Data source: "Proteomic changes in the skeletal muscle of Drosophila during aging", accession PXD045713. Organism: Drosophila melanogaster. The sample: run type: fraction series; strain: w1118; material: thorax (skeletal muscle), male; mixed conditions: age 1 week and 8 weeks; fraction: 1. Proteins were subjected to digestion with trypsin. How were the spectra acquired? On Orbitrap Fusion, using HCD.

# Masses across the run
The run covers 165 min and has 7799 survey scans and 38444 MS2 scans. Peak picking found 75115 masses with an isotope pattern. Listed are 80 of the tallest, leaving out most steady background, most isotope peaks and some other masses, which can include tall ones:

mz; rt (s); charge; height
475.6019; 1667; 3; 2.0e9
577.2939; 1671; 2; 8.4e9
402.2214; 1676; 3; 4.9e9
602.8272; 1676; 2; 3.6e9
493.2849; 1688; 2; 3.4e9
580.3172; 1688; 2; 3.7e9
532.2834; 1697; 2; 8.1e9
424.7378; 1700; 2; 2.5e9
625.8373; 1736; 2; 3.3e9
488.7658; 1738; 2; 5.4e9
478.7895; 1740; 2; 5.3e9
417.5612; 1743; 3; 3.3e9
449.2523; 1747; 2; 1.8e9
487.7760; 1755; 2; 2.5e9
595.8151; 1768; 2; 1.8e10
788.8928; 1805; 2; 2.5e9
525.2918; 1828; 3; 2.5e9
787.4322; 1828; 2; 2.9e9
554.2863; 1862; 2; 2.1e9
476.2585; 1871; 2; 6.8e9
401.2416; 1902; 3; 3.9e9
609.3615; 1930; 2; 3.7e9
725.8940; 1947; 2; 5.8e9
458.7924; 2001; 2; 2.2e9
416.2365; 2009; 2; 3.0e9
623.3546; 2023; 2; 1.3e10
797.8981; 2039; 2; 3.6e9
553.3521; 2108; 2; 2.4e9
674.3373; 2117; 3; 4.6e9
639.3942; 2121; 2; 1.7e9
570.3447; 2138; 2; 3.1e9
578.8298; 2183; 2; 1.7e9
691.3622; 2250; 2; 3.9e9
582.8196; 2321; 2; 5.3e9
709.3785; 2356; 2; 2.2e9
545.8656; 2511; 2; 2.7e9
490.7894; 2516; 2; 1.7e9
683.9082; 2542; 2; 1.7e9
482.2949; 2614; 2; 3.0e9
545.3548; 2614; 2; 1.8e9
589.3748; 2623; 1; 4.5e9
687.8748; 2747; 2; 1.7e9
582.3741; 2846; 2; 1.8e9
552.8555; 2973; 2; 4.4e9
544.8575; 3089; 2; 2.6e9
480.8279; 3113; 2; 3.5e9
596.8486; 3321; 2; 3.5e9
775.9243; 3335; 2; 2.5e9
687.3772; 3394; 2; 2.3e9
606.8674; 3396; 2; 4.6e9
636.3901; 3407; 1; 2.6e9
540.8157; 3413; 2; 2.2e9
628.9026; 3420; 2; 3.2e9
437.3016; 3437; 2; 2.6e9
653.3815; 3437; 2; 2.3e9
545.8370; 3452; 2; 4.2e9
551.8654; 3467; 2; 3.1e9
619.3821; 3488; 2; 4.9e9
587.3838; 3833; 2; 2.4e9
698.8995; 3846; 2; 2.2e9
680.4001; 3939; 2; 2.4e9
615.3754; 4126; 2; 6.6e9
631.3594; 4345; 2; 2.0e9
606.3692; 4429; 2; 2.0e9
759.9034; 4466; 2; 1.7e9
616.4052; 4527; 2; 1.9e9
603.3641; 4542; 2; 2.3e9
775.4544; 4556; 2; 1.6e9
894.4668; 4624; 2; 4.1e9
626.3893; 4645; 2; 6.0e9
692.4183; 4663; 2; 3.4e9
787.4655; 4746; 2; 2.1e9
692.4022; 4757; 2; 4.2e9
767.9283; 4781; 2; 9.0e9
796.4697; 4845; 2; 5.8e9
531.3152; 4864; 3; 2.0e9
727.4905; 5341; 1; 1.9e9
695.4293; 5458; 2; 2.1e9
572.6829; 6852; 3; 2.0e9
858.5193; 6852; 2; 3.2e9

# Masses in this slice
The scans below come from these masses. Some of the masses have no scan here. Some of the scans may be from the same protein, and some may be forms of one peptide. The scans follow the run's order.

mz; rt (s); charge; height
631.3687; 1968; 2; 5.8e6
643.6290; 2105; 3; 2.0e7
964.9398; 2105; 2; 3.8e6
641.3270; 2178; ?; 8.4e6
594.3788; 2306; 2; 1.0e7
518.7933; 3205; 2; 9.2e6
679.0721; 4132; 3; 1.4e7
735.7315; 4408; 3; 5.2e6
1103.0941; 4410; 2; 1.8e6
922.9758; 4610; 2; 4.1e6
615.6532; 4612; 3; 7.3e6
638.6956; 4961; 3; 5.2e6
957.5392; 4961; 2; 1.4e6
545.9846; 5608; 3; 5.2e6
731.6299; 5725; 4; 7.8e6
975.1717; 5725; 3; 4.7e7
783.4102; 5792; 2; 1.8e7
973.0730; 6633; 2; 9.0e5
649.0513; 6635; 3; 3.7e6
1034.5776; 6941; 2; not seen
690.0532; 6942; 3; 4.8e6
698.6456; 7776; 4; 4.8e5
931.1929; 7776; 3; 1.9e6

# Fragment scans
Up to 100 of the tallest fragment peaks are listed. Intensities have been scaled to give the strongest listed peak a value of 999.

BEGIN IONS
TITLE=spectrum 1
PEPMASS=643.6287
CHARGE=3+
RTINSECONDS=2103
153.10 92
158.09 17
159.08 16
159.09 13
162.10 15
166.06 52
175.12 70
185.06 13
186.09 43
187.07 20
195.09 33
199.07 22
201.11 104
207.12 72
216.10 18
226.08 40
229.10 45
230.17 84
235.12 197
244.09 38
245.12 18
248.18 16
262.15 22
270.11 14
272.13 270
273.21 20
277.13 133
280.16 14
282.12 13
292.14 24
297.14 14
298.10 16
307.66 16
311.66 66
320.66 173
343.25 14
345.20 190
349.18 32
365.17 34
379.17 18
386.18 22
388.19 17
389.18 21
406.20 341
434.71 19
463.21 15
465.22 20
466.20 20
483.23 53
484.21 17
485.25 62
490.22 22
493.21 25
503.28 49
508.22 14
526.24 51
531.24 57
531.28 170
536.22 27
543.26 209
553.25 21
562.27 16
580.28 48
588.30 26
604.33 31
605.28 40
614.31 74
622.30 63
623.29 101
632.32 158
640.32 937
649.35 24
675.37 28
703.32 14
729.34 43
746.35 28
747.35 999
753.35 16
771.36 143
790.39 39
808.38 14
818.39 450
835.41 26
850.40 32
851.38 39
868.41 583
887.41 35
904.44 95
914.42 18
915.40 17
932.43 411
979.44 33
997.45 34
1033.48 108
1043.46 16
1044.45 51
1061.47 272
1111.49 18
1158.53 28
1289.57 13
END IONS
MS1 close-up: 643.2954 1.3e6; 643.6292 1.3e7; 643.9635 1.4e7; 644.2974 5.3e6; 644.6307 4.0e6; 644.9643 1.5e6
Peak labels:
  158.09 y1-NH3
  159.08 int(DA-CO)
  159.09 imm. W
  175.12 y1
  186.09 int(AN)
  187.07 int(DA)
  195.09 int(HG)
  201.11 int(PM-CO)
  207.12 int(PH-CO)
  216.10 int(NE-CO)
  226.08 int(NE-H2O)
  229.10 int(PM)
  230.17 cleaved tag
  235.12 int(PH)
  244.09 int(NE)
  245.12 y2-NH3
  262.15 y2
  272.13 y5^2+
  282.12 int(HGS)
  292.14 int(PHG)
  311.66 y6-H2O^2+
  320.66 y6^2+
  345.20 b1
  349.18 y3
  379.17 int(PHGS)
  386.18 y7^2+
  388.19 y4-H2O
  389.18 y4-NH3
  406.20 y4
  434.71 y8^2+
  463.21 int(PMPH)
  466.20 int(PHGSS)
  490.22 y9-H2O^2+
  503.28 a2
  526.24 y5-NH3
  531.28 b2
  543.26 y5
  604.33 a3
  614.31 b3-H2O
  622.30 y6-H2O
  623.29 y6-NH3
  632.32 b3
  640.32 y6
  729.34 b4-H2O
  747.35 b4
  753.35 y7-H2O
  771.36 y7
  790.39 a5
  818.39 b5
  850.40 y8-H2O
  851.38 y8-NH3
  868.41 y8
  904.44 a6
  914.42 b6-H2O
  915.40 b6-NH3
  932.43 b6
  979.44 y9-H2O
  997.45 y9
  1033.48 a7
  1043.46 b7-H2O
  1044.45 b7-NH3
  1061.47 b7
  1111.49 y10
  1158.53 b8
  1289.57 b9
Candidate sequences:
  [+229.1629]-DWTDANEPMPHGSSR, almost certain
Protein: Uncharacterized protein, isoform L (Dmel\CG1674, H9XVM9)

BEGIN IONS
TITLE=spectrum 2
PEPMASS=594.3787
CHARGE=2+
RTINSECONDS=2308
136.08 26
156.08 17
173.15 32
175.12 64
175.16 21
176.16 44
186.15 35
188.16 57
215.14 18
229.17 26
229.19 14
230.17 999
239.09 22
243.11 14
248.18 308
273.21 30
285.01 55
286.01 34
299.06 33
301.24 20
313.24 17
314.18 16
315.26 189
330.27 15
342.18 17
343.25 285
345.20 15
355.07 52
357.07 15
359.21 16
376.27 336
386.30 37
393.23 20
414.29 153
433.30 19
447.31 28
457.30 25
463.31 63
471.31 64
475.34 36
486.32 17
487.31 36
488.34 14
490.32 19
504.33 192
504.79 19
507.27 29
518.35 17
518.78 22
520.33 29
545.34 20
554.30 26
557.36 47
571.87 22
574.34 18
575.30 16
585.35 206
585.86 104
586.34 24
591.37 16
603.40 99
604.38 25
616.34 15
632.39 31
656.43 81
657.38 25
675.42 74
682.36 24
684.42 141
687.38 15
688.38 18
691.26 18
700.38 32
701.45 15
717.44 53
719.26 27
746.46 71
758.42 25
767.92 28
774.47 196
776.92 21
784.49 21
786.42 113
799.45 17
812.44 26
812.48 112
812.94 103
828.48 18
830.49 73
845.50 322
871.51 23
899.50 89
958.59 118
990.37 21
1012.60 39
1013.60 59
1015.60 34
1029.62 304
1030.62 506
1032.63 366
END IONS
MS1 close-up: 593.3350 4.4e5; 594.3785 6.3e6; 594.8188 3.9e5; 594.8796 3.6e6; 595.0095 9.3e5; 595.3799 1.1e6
Peak labels:
  230.17 cleaved tag
  243.11 int(AGN)
  315.26 a1
  342.18 int(NVQ)
  343.25 b1
  376.27 y1
  386.30 a2
  414.29 b2
  471.31 b3
  486.32 y2-H2O
  487.31 y2-NH3
  504.33 y2
  557.36 a4
  585.35 b4
  585.86 prec-NH3^2+
  603.40 y3
  656.43 a5
  684.42 b5
  717.44 y4
  774.47 y5
  784.49 a6
  812.48 b6
  828.48 y6-NH3
  845.50 y6
Candidate sequences:
  [+229.1629]-LAGNVQK[+229.1629], highly likely
Protein: SD03094p (mop, Q960G3)

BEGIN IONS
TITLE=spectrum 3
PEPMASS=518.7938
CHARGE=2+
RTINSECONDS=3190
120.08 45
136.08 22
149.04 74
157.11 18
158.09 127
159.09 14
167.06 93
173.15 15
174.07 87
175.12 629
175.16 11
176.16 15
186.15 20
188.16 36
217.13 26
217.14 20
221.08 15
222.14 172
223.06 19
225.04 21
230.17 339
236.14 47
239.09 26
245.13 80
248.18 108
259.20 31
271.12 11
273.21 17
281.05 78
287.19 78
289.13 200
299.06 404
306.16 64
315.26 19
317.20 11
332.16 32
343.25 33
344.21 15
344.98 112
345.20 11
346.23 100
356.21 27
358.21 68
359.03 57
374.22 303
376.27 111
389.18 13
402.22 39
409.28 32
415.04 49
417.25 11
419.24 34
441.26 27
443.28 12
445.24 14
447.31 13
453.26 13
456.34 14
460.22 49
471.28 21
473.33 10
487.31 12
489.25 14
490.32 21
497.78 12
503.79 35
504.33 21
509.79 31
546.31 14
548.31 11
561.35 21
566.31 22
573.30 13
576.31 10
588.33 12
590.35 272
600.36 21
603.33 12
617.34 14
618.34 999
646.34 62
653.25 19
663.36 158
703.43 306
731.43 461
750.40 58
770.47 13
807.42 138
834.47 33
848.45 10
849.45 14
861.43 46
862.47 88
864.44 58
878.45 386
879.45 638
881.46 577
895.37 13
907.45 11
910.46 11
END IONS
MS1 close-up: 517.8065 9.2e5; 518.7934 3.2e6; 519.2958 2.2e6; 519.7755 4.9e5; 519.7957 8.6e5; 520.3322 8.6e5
Peak labels:
  120.08 imm. F
  157.11 y1-H2O
  158.09 y1-NH3
  175.12 y1
  217.13 int(PF-CO)
  230.17 cleaved tag
  245.13 int(PF)
  259.20 a1
  287.19 b1
  289.13 y2-NH3
  306.16 y2
  332.16 int(SPF)
  346.23 a2
  356.21 b2-H2O
  358.21 int(PFI)
  374.22 b2
  402.22 y3-NH3
  419.24 y3
  443.28 a3
  445.24 int(SPFI)
  453.26 b3-H2O
  471.28 b3
  489.25 int(PFIM)
  509.79 prec-H2O^2+
  566.31 y4
  590.35 a4
  618.34 b4
  646.34 y5-NH3
  663.36 y5
  703.43 a5
  731.43 b5
  750.40 y6
  834.47 a6
  862.47 b6
Candidate sequences:
  [+229.1629]-GSPFIMR, almost certain
Protein: Jitterbug, isoform N (jbug, A0A0B4KFF9)

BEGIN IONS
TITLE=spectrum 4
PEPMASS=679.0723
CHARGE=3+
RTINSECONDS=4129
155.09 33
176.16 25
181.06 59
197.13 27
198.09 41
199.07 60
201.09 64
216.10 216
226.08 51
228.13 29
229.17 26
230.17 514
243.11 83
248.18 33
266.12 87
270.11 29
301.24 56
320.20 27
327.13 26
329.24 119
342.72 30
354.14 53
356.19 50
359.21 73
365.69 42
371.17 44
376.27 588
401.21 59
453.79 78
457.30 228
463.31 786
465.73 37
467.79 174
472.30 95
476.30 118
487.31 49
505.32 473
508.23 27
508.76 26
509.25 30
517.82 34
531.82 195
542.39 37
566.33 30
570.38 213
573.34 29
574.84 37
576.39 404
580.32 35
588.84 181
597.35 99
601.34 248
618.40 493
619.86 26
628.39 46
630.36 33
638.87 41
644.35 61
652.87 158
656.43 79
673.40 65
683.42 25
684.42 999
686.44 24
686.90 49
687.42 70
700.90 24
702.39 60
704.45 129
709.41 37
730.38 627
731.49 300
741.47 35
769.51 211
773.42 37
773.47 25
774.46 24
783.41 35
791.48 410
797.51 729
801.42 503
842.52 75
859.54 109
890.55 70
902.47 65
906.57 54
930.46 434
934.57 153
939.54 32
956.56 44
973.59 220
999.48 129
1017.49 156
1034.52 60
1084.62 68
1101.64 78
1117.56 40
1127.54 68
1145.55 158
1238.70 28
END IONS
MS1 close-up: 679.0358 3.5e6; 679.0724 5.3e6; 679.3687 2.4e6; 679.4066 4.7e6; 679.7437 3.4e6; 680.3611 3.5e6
Peak labels:
  228.13 int(LN)
  230.17 cleaved tag
  243.11 int(QN)
  266.12 int(HQ)
  301.24 a1
  329.24 b1
  356.19 int(QLN)
  371.17 int(QNQ)
  376.27 y1
  457.30 b2
  467.79 b6^2+
  487.31 y2-H2O
  505.32 y2
  508.23 int(HQNQ)
  531.82 b7^2+
  542.39 a3
  570.38 b3
  580.32 b8-NH3^2+
  588.84 b8^2+
  618.40 y3
  619.86 y8^2+
  644.35 b9-NH3^2+
  652.87 b9^2+
  656.43 a4
  673.40 prec-NH3^3+
  684.42 b4
  700.90 b10-NH3^2+
  709.41 b10^2+
  731.49 y4
  769.51 a5
  797.51 b5
  842.52 y5-NH3
  859.54 y5
  906.57 a6
  934.57 b6
  956.56 y6-NH3
  973.59 y6
  1084.62 y7-NH3
  1101.64 y7
  1238.70 y8
Candidate sequences:
  [+229.1629]-VQLNIHQNQLIEK[+229.1629], almost certain
Protein: Uncharacterized protein, isoform L (Dmel\CG1674, H9XVM9)

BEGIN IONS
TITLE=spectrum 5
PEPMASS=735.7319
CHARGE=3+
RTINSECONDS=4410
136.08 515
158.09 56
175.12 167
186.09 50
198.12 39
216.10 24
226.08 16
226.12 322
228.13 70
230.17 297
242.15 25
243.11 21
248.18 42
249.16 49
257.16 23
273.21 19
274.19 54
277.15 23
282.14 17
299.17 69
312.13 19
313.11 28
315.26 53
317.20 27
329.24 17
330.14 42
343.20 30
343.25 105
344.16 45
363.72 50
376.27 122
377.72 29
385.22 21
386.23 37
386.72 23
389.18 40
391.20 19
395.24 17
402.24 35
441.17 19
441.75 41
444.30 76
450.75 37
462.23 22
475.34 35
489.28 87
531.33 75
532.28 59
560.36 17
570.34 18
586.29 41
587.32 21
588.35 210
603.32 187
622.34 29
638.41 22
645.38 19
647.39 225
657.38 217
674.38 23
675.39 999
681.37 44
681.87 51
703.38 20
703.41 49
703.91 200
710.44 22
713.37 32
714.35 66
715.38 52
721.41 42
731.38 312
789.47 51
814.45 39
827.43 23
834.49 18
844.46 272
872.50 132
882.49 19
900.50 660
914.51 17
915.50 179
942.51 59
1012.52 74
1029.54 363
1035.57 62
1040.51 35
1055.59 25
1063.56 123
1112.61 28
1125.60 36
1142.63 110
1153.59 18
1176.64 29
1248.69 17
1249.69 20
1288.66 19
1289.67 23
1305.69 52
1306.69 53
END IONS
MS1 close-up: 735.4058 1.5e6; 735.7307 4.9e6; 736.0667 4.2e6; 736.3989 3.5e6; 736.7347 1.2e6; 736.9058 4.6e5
Peak labels:
  136.08 imm. Y
  158.09 y1-NH3
  175.12 y1
  186.09 int(NA)
  198.12 int(PQ-CO)
  216.10 int(SQ)
  226.12 int(PQ)
  228.13 int(LN)
  230.17 cleaved tag
  242.15 int(LQ)
  243.11 int(QN)
  249.16 int(YL-CO)
  257.16 y2-NH3
  274.19 y2
  277.15 int(YL)
  299.17 int(LNA)
  312.13 int(QNS-H2O)
  315.26 a1
  330.14 int(QNS)
  343.25 b1
  385.22 y3-NH3
  389.18 int(PQY)
  391.20 int(YLN)
  402.24 y3
  444.30 b2
  462.23 int(YLNA)
  489.28 y4
  531.33 b3
  560.36 a4
  570.34 b4-H2O
  586.29 y5-NH3
  588.35 b4
  603.32 y5
  647.39 a5
  657.38 b5-H2O
  675.39 b5
  713.37 y6-H2O
  714.35 y6-NH3
  731.38 y6
  827.43 y7-NH3
  844.46 y7
  872.50 a7
  882.49 b7-H2O
  900.50 b7
  915.50 y8
  1012.52 y9-NH3
  1029.54 y9
  1035.57 a8
  1063.56 b8
  1125.60 y10-NH3
  1142.63 y10
  1176.64 b9
  1288.66 y11-NH3
  1289.67 y11-NH3 isotope
  1305.69 y11
  1306.69 y11 isotope
Candidate sequences:
  [+229.1629]-LTSGSPQYLNALQNSQVR, almost certain
Protein: Uncharacterized protein, isoform L (Dmel\CG1674, H9XVM9)
Another precursor seems to contribute: [+229.1629]-QTYVLNAQYGAQYVK[+229.1629]/3 at m/z 735.41, with y1 376.27, y2 475.34, b3 622.34, y3 638.41, b4 721.41, b5 834.49

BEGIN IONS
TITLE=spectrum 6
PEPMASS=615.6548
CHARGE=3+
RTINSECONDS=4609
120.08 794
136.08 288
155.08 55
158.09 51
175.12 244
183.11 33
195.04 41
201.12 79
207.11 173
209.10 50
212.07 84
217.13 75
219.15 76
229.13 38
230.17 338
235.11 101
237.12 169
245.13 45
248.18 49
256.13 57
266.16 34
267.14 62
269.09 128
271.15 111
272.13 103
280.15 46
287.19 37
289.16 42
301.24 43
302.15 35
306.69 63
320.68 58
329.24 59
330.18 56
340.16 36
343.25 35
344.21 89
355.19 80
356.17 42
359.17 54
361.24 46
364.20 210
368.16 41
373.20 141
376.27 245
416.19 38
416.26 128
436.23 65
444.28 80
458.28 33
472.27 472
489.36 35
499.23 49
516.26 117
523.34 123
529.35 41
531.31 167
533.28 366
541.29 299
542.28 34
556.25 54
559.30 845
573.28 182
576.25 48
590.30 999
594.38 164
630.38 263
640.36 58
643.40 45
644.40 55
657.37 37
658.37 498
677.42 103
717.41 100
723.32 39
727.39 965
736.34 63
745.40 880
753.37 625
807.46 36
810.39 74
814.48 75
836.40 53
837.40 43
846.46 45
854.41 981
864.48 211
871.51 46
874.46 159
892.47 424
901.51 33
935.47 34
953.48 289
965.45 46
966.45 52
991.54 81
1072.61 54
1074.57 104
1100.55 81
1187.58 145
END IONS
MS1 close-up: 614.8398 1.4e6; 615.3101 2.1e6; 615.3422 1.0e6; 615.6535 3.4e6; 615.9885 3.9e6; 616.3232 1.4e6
Peak labels:
  120.08 imm. F
  136.08 imm. Y
  155.08 int(GP)
  158.09 y1-NH3
  175.12 y1
  183.11 int(VT-H2O)
  201.12 int(VT)
  207.11 int(SF-CO)
  217.13 int(PF-CO)
  230.17 cleaved tag
  235.11 int(SF)
  245.13 int(PF)
  267.14 y4^2+
  271.15 y2-H2O
  272.13 y2-NH3
  287.19 b1
  289.16 y2
  302.15 int(GPF)
  344.21 b2
  359.17 int(PFN)
  416.19 int(GPFN)
  436.23 y3
  444.28 a3
  472.27 b3
  516.26 y4-NH3
  531.31 a4
  533.28 y4
  541.29 b4-H2O
  542.28 b4-NH3
  559.30 b4
  573.28 y5-NH3
  590.30 y5
  630.38 a5
  640.36 b5-H2O
  658.37 b5
  717.41 a6
  727.39 b6-H2O
  736.34 y6-NH3
  745.40 b6
  753.37 y6
  836.40 y7-H2O
  837.40 y7-NH3
  854.41 y7
  864.48 a7
  874.46 b7-H2O
  892.47 b7
  935.47 y8-H2O
  953.48 y8
  991.54 b8
  1074.57 b9-H2O
  1100.55 y9
  1187.58 y10
Candidate sequences:
  [+229.1629]-GGQSVSFVTYGPFNR, almost certain
Protein: LD08826p (Dmel\CG12935, Q7JW07)

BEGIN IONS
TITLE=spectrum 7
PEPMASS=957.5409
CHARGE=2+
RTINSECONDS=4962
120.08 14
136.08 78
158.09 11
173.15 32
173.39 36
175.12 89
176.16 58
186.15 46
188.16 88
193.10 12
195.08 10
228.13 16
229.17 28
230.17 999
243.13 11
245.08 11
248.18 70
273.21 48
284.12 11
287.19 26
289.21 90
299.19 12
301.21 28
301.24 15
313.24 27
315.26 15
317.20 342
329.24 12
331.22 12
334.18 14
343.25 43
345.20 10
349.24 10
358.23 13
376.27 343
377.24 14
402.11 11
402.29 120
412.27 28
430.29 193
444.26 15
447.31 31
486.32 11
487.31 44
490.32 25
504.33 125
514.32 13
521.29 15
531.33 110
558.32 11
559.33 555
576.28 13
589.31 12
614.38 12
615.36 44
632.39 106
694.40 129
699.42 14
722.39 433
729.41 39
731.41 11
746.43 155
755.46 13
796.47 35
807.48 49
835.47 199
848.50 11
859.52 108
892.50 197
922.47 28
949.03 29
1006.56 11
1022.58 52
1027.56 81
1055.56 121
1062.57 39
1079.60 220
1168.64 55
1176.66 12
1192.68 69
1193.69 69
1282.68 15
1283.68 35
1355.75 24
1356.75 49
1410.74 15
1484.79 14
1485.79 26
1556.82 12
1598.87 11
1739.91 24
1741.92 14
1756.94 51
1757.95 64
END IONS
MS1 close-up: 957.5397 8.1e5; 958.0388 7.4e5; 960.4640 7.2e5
Peak labels:
  136.08 imm. Y
  228.13 int(LN)
  230.17 cleaved tag
  243.13 int(IE)
  289.21 a1
  317.20 b1
  334.18 int(YIG)
  376.27 y1
  402.29 a2
  412.27 b2-H2O
  430.29 b2
  486.32 y2-H2O
  487.31 y2-NH3
  504.33 y2
  531.33 a3
  559.33 b3
  614.38 y3-H2O
  615.36 y3-NH3
  632.39 y3
  694.40 a4
  722.39 b4
  729.41 y4-NH3
  746.43 y4
  807.48 a5
  835.47 b5
  859.52 y5
  892.50 b6
  949.03 prec-NH3^2+
  1022.58 y6
  1027.56 a7
  1055.56 b7
  1062.57 y7-NH3
  1079.60 y7
  1168.64 b8
  1192.68 y8
  1193.69 y8 isotope
  1282.68 b9
  1355.75 y9
  1410.74 b10
  1484.79 y10
Candidate sequences:
  [+229.1629]-SIEYIGYLNQQK[+229.1629], almost certain
Protein: BHLHZip transcription factor BIGMAX (bigmax, Q9GQP6)

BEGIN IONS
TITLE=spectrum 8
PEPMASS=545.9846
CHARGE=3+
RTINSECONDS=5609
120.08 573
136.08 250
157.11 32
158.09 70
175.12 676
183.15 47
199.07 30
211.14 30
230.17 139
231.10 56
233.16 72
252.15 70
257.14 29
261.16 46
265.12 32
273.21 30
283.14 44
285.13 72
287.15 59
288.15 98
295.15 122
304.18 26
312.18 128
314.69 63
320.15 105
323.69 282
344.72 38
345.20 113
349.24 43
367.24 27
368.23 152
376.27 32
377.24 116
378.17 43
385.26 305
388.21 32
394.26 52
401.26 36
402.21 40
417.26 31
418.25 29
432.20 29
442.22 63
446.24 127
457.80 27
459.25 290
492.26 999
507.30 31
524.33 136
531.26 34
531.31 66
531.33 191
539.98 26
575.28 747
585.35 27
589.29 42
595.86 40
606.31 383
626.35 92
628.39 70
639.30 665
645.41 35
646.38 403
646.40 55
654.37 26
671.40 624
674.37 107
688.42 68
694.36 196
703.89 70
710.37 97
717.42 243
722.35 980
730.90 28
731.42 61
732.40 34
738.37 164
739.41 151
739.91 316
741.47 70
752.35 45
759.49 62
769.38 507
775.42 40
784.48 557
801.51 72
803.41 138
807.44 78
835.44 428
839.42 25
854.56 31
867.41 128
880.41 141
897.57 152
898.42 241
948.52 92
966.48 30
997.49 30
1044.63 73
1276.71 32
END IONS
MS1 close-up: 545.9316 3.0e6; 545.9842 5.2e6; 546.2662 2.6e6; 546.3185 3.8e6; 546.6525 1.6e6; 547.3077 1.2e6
Peak labels:
  120.08 imm. F
  157.11 y1-H2O
  158.09 y1-NH3
  175.12 y1
  183.15 int(PI-CO)
  211.14 int(PI)
  230.17 cleaved tag
  231.10 int(TE)
  233.16 int(FI-CO)
  261.16 int(FI)
  304.18 int(FR)
  344.72 y5^2+
  345.20 b1
  367.24 y3-H2O
  368.23 y3-NH3
  378.17 int(TEF)
  385.26 y3
  401.26 y6^2+
  417.26 int(IFR)
  418.25 a2
  446.24 b2
  457.80 y7^2+
  524.33 y4-NH3
  531.33 y8^2+
  539.98 prec-H2O^3+
  575.28 b3
  595.86 y9^2+
  626.35 b8^2+
  646.38 y10^2+
  671.40 y5-NH3
  688.42 y5
  694.36 a4
  722.35 b4
  731.42 b10^2+
  784.48 y6-NH3
  801.51 y6
  807.44 a5
  835.44 b5
  897.57 y7-NH3
  948.52 b6
  1044.63 y8-NH3
Candidate sequences:
  [+229.1629]-DTEFIIFRPIR, almost certain
Protein: Conserved oligomeric Golgi complex subunit 3 (Cog3, Q961G1)

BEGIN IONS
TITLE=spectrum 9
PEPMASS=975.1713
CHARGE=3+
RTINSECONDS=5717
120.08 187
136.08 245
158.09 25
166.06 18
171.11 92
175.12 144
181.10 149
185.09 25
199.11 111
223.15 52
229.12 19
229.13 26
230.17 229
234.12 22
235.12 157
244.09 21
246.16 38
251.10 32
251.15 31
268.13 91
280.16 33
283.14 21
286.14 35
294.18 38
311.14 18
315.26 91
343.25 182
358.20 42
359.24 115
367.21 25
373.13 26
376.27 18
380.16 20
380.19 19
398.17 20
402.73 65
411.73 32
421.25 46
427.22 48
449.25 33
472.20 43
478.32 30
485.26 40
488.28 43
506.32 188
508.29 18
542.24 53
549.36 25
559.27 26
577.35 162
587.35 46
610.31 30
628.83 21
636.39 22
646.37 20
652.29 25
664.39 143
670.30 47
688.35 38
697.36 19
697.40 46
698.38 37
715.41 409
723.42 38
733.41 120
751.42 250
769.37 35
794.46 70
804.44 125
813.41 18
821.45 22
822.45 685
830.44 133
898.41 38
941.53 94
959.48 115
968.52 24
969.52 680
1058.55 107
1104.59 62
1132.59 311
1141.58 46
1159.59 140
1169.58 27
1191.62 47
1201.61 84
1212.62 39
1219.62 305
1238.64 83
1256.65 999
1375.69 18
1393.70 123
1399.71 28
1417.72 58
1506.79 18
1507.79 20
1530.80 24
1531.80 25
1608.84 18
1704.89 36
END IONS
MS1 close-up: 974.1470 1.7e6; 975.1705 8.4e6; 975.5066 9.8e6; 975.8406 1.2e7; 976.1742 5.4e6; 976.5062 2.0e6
Peak labels:
  120.08 imm. F
  136.08 imm. Y
  158.09 y1-NH3
  171.11 int(PT-CO)
  175.12 y1
  181.10 int(PT-H2O)
  185.09 int(SP)
  199.11 int(PT)
  223.15 int(LH-CO)
  229.12 int(VE)
  229.13 y2-NH3
  230.17 cleaved tag
  235.12 int(HP)
  244.09 int(DQ)
  246.16 y2
  251.10 int(YS)
  251.15 int(LH)
  268.13 int(SPT-H2O)
  283.14 int(FY-CO)
  286.14 int(SPT)
  294.18 y5^2+
  311.14 int(FY)
  315.26 a1
  343.25 b1
  359.24 y3
  373.13 int(EDQ)
  380.16 int(FYS-H2O)
  398.17 int(FYS)
  427.22 int(PTVE)
  449.25 int(PTLH)
  472.20 int(VEDQ)
  478.32 a2
  488.28 y4
  506.32 b2
  542.24 int(PTVED)
  549.36 a3
  577.35 b3
  587.35 y5
  628.83 y11^2+
  636.39 a4
  646.37 b4-H2O
  664.39 b4
  670.30 int(PTVEDQ)
  688.35 y12-H2O^2+
  697.36 y12^2+
  697.40 y6-H2O
  698.38 y6-NH3
  715.41 y6
  723.42 a5
  733.41 b5-H2O
  751.42 b5
  794.46 a6
  804.44 b6-H2O
  813.41 y7-NH3
  822.45 b6
  830.44 y7
  941.53 a7
  959.48 y8
  969.52 b7
  1058.55 y9
  1104.59 a8
  1132.59 b8
  1141.58 y10-H2O
  1159.59 y10
  1191.62 a9
  1201.61 b9-H2O
  1219.62 b9
  1238.64 y11-H2O
  1256.65 y11
  1375.69 y12-H2O
  1393.70 y12
  1399.71 b11-H2O
  1417.72 b11
  1506.79 y13
  1507.79 y13 isotope
  1530.80 b12
  1531.80 b12 isotope
  1704.89 y15
Candidate sequences:
  [+229.1629]-LYASSAFYSPTLHPTVEDQVELAR, almost certain
Protein: Uncharacterized protein, isoform L (Dmel\CG1674, H9XVM9)

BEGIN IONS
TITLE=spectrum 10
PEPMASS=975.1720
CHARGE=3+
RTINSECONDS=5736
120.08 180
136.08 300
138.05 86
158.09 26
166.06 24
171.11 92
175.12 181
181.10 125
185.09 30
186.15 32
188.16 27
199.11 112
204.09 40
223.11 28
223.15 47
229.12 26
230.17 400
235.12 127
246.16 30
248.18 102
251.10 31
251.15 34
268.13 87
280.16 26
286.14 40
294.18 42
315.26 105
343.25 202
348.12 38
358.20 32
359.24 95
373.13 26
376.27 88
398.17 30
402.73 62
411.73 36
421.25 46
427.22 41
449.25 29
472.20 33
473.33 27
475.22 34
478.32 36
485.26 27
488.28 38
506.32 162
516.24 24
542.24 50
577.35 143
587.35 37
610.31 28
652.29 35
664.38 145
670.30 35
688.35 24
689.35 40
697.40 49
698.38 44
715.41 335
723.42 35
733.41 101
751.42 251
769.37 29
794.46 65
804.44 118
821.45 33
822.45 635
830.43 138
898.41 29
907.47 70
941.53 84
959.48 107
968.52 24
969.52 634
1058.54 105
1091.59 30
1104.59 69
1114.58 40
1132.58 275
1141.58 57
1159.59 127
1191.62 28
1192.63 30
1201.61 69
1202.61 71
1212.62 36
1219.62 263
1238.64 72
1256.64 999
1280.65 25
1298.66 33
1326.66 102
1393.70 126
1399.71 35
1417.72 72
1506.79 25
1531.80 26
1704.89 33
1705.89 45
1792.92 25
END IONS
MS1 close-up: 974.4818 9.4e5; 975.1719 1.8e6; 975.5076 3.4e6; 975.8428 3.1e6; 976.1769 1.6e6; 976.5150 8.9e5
Same precursor as scan 9 and at about the same time. Recurring here: that scan's y7, y8, y9, y10, y11, y12, y13 and y15.
Peak labels:
  120.08 imm. F
  136.08 imm. Y
  158.09 y1-NH3
  171.11 int(PT-CO)
  175.12 y1
  181.10 int(PT-H2O)
  185.09 int(SP)
  199.11 int(PT)
  223.11 int(YS-CO)
  223.15 int(LH-CO)
  229.12 int(VE)
  230.17 cleaved tag
  235.12 int(HP)
  246.16 y2
  251.10 int(YS)
  251.15 int(LH)
  268.13 int(SPT-H2O)
  286.14 int(SPT)
  294.18 y5^2+
  315.26 a1
  343.25 b1
  359.24 y3
  373.13 int(EDQ)
  398.17 int(FYS)
  427.22 int(PTVE)
  449.25 int(PTLH)
  472.20 int(VEDQ)
  478.32 a2
  488.28 y4
  506.32 b2
  542.24 int(PTVED)
  577.35 b3
  587.35 y5
  664.38 b4
  670.30 int(PTVEDQ)
  688.35 y12-H2O^2+
  697.40 y6-H2O
  698.38 y6-NH3
  715.41 y6
  723.42 a5
  733.41 b5-H2O
  751.42 b5
  794.46 a6
  804.44 b6-H2O
  822.45 b6
  830.43 y7
  941.53 a7
  959.48 y8
  969.52 b7
  1058.54 y9
  1104.59 a8
  1114.58 b8-H2O
  1132.58 b8
  1141.58 y10-H2O
  1159.59 y10
  1191.62 a9
  1192.63 a9 isotope
  1201.61 b9-H2O
  1202.61 b9-H2O isotope
  1219.62 b9
  1238.64 y11-H2O
  1256.64 y11
  1298.66 b10-H2O
  1393.70 y12
  1399.71 b11-H2O
  1417.72 b11
  1506.79 y13
  1704.89 y15
  1705.89 y15 isotope
Candidate sequences:
  [+229.1629]-LYASSAFYSPTLHPTVEDQVELAR, almost certain
Protein: Uncharacterized protein, isoform L (Dmel\CG1674, H9XVM9)

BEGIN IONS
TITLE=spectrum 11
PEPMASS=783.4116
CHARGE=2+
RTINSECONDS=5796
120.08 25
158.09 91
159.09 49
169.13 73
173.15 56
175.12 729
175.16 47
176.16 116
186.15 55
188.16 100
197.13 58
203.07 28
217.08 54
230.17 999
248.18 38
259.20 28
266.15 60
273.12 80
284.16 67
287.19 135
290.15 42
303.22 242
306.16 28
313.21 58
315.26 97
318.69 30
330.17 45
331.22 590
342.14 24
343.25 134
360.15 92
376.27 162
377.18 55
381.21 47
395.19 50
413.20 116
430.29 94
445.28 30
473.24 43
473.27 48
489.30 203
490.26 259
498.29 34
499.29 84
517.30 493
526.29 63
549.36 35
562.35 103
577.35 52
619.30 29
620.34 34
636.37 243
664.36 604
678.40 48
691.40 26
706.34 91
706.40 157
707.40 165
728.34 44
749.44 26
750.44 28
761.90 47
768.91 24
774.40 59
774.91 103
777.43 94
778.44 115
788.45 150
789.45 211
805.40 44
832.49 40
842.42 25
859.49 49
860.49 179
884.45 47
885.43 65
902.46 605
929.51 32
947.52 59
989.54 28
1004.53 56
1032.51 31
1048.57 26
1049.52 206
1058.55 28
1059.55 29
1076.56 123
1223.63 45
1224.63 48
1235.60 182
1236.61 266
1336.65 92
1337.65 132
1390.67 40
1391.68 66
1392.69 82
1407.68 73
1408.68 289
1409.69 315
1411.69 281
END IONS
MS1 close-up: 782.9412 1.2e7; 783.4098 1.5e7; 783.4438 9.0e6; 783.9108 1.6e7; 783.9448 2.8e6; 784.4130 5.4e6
Peak labels:
  120.08 imm. F
  158.09 y1-NH3
  159.09 imm. W
  169.13 int(PV-CO)
  175.12 y1
  197.13 int(PV)
  203.07 int(SD)
  217.08 int(SE)
  230.17 cleaved tag
  266.15 int(PVS-H2O)
  273.12 y2-NH3
  284.16 int(PVS)
  290.15 y2
  303.22 a1
  330.17 int(SEL)
  331.22 b1
  360.15 y3-NH3
  377.18 y3
  413.20 int(PVSE)
  473.24 y4-NH3
  489.30 a2
  490.26 y4
  499.29 b2-H2O
  517.30 b2
  526.29 int(PVSEL)
  619.30 y5
  636.37 a3
  664.36 b3
  706.34 y6
  774.40 prec-H2O^2+
  774.91 prec-H2O^2+ isotope
  805.40 y7
  832.49 a5
  860.49 b5
  884.45 y8-H2O
  885.43 y8-NH3
  902.46 y8
  929.51 b6-H2O
  947.52 b6
  1048.57 a7
  1049.52 y9
  1058.55 b7-H2O
  1059.55 b7-H2O isotope
  1076.56 b7
  1235.60 y10
  1236.61 y10 isotope
Candidate sequences:
  [+229.1629]-TWFPVSELSDR, almost certain
Protein: Protein tyrosine phosphatase 36E, isoform A (Ptp36E, Q9VJ95)

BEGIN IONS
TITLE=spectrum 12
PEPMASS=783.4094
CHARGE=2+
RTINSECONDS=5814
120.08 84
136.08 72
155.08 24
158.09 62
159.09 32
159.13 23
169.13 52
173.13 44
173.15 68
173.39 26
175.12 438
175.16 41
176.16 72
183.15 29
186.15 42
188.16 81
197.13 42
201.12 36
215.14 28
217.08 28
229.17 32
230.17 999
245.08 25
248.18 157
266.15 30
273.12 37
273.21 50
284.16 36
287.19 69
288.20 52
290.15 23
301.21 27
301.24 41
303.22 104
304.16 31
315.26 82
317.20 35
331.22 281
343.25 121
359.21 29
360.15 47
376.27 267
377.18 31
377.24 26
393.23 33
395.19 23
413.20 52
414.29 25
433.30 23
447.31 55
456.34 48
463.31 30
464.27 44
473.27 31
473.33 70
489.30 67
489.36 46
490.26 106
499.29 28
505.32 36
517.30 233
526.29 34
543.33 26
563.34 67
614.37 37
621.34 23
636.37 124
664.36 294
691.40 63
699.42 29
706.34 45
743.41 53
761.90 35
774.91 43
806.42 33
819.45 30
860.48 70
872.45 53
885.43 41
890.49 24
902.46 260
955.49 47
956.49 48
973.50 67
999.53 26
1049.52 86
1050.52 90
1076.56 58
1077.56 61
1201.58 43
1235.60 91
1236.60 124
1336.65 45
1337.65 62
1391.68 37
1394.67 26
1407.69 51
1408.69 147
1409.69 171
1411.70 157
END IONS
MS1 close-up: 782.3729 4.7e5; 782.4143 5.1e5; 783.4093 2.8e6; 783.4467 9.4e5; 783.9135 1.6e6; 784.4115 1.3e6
Same precursor as scan 11 and at about the same time. The peaks in common include that scan's y1, y2, y3, y4, y6, y8, y9 and y10.
Peak labels:
  120.08 imm. F
  158.09 y1-NH3
  159.09 imm. W
  175.12 y1
  230.17 cleaved tag
  266.15 int(PVS-H2O)
  273.12 y2-NH3
  284.16 int(PVS)
  290.15 y2
  303.22 a1
  331.22 b1
  360.15 y3-NH3
  377.18 y3
  413.20 int(PVSE)
  489.30 a2
  490.26 y4
  499.29 b2-H2O
  517.30 b2
  526.29 int(PVSEL)
  636.37 a3
  664.36 b3
  706.34 y6
  743.41 b4-H2O
  860.48 b5
  885.43 y8-NH3
  902.46 y8
  1049.52 y9
  1050.52 y9 isotope
  1076.56 b7
  1077.56 b7 isotope
  1235.60 y10
  1236.60 y10 isotope
Candidate sequences:
  [+229.1629]-TWFPVSELSDR, almost certain
Protein: Protein tyrosine phosphatase 36E, isoform A (Ptp36E, Q9VJ95)

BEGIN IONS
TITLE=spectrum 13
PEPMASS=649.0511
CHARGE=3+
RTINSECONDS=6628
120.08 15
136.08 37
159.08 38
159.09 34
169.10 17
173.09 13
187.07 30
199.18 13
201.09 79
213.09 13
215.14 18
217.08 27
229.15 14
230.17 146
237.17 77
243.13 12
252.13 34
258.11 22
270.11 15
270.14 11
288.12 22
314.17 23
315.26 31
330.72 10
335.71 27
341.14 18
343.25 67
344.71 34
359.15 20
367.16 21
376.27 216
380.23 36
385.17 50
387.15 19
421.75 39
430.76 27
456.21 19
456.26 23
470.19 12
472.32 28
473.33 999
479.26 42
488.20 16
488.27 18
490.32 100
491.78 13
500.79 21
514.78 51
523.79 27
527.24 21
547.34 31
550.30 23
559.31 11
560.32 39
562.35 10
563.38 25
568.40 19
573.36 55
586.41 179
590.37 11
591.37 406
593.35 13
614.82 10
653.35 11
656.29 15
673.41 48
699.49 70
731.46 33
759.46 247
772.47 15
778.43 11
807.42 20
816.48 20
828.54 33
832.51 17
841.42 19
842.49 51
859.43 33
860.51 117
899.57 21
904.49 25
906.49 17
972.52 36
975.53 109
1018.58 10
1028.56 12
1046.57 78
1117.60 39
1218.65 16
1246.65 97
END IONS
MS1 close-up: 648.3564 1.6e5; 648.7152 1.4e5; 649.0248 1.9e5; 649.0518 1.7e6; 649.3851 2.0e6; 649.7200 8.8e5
Peak labels:
  120.08 imm. F
  159.08 int(DA-CO)
  169.10 int(PA)
  173.09 int(AT)
  187.07 int(DA)
  201.09 int(AE)
  215.14 int(EI-CO)
  217.08 int(TD)
  230.17 cleaved tag
  237.17 y2^2+
  243.13 int(EI)
  252.13 int(TPA-H2O)
  258.11 int(DAA)
  270.11 int(ATD-H2O)
  270.14 int(TPA)
  288.12 int(ATD)
  314.17 int(AEI)
  315.26 a1
  343.25 b1
  359.15 int(ATDA)
  376.27 y1
  385.17 int(PATD)
  387.15 int(DAAE)
  456.21 int(PATDA)
  473.33 y2
  490.32 b2
  527.24 int(PATDAA)
  563.38 a3
  568.40 y3-H2O
  573.36 b3-H2O
  586.41 y3
  591.37 b3
  699.49 y4
  731.46 a5
  759.46 b5
  828.54 y5
  832.51 a6
  842.49 b6-H2O
  860.51 b6
  899.57 y6
  975.53 b7
  1018.58 a8
  1028.56 b8-H2O
  1046.57 b8
  1117.60 b9
  1218.65 a10
  1246.65 b10
Candidate sequences:
  [+229.1629]-IFTPATDAAEILPK[+229.1629], almost certain
Protein: Uncharacterized protein, isoform L (Dmel\CG1674, H9XVM9)

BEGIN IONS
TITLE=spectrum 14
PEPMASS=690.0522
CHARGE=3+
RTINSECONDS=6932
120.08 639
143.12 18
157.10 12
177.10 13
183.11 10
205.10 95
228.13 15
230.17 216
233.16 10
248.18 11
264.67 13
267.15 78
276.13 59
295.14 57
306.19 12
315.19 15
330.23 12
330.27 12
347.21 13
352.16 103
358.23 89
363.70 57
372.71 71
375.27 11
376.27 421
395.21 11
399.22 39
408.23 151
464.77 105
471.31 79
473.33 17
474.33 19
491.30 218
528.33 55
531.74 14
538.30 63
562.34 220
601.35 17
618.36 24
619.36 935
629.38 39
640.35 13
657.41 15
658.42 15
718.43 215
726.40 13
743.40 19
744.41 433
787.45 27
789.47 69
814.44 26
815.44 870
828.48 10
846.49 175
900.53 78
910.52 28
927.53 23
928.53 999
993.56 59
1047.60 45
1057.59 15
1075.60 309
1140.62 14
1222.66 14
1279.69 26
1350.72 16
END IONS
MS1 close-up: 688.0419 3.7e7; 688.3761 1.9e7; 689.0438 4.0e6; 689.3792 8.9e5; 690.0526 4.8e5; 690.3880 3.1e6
Peak labels:
  120.08 imm. F
  157.10 int(VG)
  177.10 int(FG-CO)
  205.10 int(FG)
  228.13 int(GAV)
  230.17 cleaved tag
  267.15 int(FF-CO)
  276.13 int(FGA)
  295.14 int(FF)
  330.23 a1
  352.16 int(FFG)
  358.23 b1
  376.27 y1
  408.23 int(LFF)
  471.31 b2
  491.30 y2
  528.33 b3
  562.34 y3
  601.35 y4-H2O
  618.36 y10-H2O^2+
  619.36 y4
  629.38 b4
  718.43 y5
  726.40 b5-H2O
  744.41 b5
  787.45 a6
  789.47 y6
  815.44 b6
  828.48 y7-H2O
  846.49 y7
  900.53 a7
  910.52 b7-H2O
  928.53 b7
  993.56 y8
  1047.60 a8
  1057.59 b8-H2O
  1075.60 b8
  1140.62 y9
  1222.66 b9
  1279.69 b10
  1350.72 b11
Candidate sequences:
  [+229.1629]-QLGTDALFFGAVGADK[+229.1629], almost certain
Protein: Adenosine kinase (Adk3, Q7JWW6)

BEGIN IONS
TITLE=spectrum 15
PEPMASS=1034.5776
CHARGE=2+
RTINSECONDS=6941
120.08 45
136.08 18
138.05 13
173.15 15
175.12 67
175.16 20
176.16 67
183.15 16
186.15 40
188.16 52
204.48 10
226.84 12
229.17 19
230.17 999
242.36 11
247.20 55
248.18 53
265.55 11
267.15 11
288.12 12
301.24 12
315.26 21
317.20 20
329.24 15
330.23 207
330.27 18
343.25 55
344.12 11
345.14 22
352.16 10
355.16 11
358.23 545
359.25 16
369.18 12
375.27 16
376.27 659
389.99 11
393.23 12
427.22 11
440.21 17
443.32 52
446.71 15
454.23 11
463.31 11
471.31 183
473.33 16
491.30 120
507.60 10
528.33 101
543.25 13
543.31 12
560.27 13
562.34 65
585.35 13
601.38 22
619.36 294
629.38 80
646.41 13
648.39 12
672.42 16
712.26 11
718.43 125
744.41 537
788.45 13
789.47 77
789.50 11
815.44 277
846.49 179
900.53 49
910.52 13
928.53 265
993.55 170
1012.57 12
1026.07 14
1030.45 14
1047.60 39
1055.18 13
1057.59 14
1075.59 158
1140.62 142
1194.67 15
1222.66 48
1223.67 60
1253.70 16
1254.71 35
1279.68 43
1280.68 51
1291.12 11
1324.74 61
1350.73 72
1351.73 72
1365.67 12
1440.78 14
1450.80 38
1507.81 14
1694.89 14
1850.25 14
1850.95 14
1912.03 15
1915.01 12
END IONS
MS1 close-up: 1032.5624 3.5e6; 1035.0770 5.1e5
The same neutral mass as scan 14, in a different charge state and at about the same time. Shared peaks include that scan's y2, y3, y4, y5, y6, y7, y8 and y9.
Peak labels:
  120.08 imm. F
  230.17 cleaved tag
  288.12 int(TDA)
  330.23 a1
  345.14 int(GTDA)
  352.16 int(FFG)
  358.23 b1
  359.25 y1-NH3
  376.27 y1
  443.32 a2
  471.31 b2
  491.30 y2
  528.33 b3
  562.34 y3
  601.38 a4
  619.36 y4
  629.38 b4
  718.43 y5
  744.41 b5
  789.47 y6
  815.44 b6
  846.49 y7
  900.53 a7
  910.52 b7-H2O
  928.53 b7
  993.55 y8
  1026.07 prec-NH3^2+
  1047.60 a8
  1057.59 b8-H2O
  1075.59 b8
  1140.62 y9
  1194.67 a9
  1222.66 b9
  1223.67 b9 isotope
  1253.70 y10
  1279.68 b10
  1280.68 b10 isotope
  1324.74 y11
  1350.73 b11
  1351.73 b11 isotope
Candidate sequences:
  [+229.1629]-QLGTDALFFGAVGADK[+229.1629], almost certain
Protein: Adenosine kinase (Adk3, Q7JWW6)

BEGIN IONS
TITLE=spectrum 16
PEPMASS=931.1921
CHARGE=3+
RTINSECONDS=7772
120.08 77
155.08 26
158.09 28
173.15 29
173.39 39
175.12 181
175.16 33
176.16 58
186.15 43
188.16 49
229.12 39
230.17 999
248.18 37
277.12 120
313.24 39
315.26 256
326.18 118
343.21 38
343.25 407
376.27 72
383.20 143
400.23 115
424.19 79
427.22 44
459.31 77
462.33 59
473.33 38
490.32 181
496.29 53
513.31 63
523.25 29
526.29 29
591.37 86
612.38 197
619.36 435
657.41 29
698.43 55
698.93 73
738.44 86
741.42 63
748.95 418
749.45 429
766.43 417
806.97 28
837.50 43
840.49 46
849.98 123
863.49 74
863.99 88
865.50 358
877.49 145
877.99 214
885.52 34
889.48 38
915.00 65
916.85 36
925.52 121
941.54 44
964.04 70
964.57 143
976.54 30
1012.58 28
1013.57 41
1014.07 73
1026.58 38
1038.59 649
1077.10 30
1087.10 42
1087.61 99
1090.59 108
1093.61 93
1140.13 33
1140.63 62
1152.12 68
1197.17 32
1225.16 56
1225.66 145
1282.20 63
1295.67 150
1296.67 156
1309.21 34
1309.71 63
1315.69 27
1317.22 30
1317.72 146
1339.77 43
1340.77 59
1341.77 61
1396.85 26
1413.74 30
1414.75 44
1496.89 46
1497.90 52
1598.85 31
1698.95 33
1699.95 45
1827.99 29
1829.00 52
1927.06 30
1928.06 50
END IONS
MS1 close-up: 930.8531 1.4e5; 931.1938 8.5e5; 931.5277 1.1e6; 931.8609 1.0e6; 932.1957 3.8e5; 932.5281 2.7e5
Peak labels:
  120.08 imm. F
  155.08 int(GP)
  158.09 y1-NH3
  175.12 y1
  229.12 int(VE)
  230.17 cleaved tag
  277.12 int(FE)
  315.26 a1
  326.18 y3-NH3
  343.21 y3
  343.25 b1
  383.20 y4-NH3
  400.23 y4
  424.19 int(FEF)
  427.22 int(PTVE)
  459.31 int(TK[+229.1629])
  462.33 a2
  490.32 b2
  496.29 y5-NH3
  513.31 y5
  523.25 int(FEFV)
  526.29 int(PTVEV)
  591.37 a3
  612.38 y6
  619.36 b3
  657.41 int(TK[+229.1629]PT)
  698.43 y11^2+
  698.93 y11^2+ isotope
  738.44 a4
  741.42 y7
  748.95 y12^2+
  749.45 y12^2+ isotope
  766.43 b4
  837.50 a5
  840.49 y8
  849.98 y14^2+
  865.50 b5
  877.49 b11^2+
  877.99 b11^2+ isotope
  925.52 prec-NH3^3+
  941.54 y9
  964.04 y16^2+
  964.57 b6
  976.54 b13^2+
  1013.57 y17^2+
  1014.07 y17^2+ isotope
  1038.59 y10
  1087.10 y18^2+
  1087.61 y18^2+ isotope
  1090.59 b15^2+
  1093.61 b7
  1140.13 b16^2+
  1140.63 b16^2+ isotope
  1225.16 y20^2+
  1225.66 y20^2+ isotope
  1295.67 b9
  1296.67 b9 isotope
  1496.89 y12
  1497.90 y12 isotope
  1698.95 y14
  1699.95 y14 isotope
  1827.99 y15
  1829.00 y15 isotope
  1927.06 y16
  1928.06 y16 isotope
Candidate sequences:
  [+229.1629]-LFEFVVESDTK[+229.1629]PTVEVLGPAR, almost certain
Protein: Jitterbug, isoform N (jbug, A0A0B4KFF9)

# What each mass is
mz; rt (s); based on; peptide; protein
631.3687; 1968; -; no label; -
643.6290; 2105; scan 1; [+229.1629]-DWTDANEPMPHGSSR; Uncharacterized protein, isoform L (H9XVM9)
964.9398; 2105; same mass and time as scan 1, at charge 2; [+229.1629]-DWTDANEPMPHGSSR; Uncharacterized protein, isoform L (H9XVM9)
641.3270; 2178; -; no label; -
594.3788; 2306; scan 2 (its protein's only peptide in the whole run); [+229.1629]-LAGNVQK[+229.1629]; mop (rests on one peptide)
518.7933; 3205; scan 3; [+229.1629]-GSPFIMR; jbug
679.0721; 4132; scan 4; [+229.1629]-VQLNIHQNQLIEK[+229.1629]; Uncharacterized protein, isoform L (H9XVM9)
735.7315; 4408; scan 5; [+229.1629]-LTSGSPQYLNALQNSQVR; Uncharacterized protein, isoform L (H9XVM9)
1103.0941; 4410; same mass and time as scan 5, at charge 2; [+229.1629]-LTSGSPQYLNALQNSQVR; Uncharacterized protein, isoform L (H9XVM9)
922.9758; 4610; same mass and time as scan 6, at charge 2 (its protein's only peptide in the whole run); [+229.1629]-GGQSVSFVTYGPFNR; LD08826p (Q7JW07) (rests on one peptide)
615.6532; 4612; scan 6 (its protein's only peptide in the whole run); [+229.1629]-GGQSVSFVTYGPFNR; LD08826p (Q7JW07) (rests on one peptide)
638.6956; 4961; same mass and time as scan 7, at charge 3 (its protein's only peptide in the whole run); [+229.1629]-SIEYIGYLNQQK[+229.1629]; bigmax (rests on one peptide)
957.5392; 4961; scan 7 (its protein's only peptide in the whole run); [+229.1629]-SIEYIGYLNQQK[+229.1629]; bigmax (rests on one peptide)
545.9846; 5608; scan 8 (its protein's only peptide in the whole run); [+229.1629]-DTEFIIFRPIR; Cog3 (rests on one peptide)
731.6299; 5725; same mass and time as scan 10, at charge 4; [+229.1629]-LYASSAFYSPTLHPTVEDQVELAR; Uncharacterized protein, isoform L (H9XVM9)
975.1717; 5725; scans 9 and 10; [+229.1629]-LYASSAFYSPTLHPTVEDQVELAR; Uncharacterized protein, isoform L (H9XVM9)
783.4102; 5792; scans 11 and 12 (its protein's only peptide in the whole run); [+229.1629]-TWFPVSELSDR; Ptp36E (rests on one peptide)
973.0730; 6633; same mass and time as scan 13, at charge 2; [+229.1629]-IFTPATDAAEILPK[+229.1629]; Uncharacterized protein, isoform L (H9XVM9)
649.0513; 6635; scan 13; [+229.1629]-IFTPATDAAEILPK[+229.1629]; Uncharacterized protein, isoform L (H9XVM9)
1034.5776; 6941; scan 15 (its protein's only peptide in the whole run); [+229.1629]-QLGTDALFFGAVGADK[+229.1629]; Adk3 (rests on one peptide)
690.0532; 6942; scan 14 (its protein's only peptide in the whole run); [+229.1629]-QLGTDALFFGAVGADK[+229.1629]; Adk3 (rests on one peptide)
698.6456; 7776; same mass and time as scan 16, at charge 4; [+229.1629]-LFEFVVESDTK[+229.1629]PTVEVLGPAR; jbug
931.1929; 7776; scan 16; [+229.1629]-LFEFVVESDTK[+229.1629]PTVEVLGPAR; jbug

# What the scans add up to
- Scans 1, 4, 5, 9, 10 and 13: 5 peptides of Uncharacterized protein, isoform L (Dmel\CG1674, H9XVM9). These scans cover residues 245-258, 262-285, 454-466, 516-530 and 817-834 of its 905 residues.
- Scans 3 and 16: 2 peptides of Jitterbug, isoform N (jbug, A0A0B4KFF9). These scans cover residues 640-646 and 1764-1784 of its 2990 residues.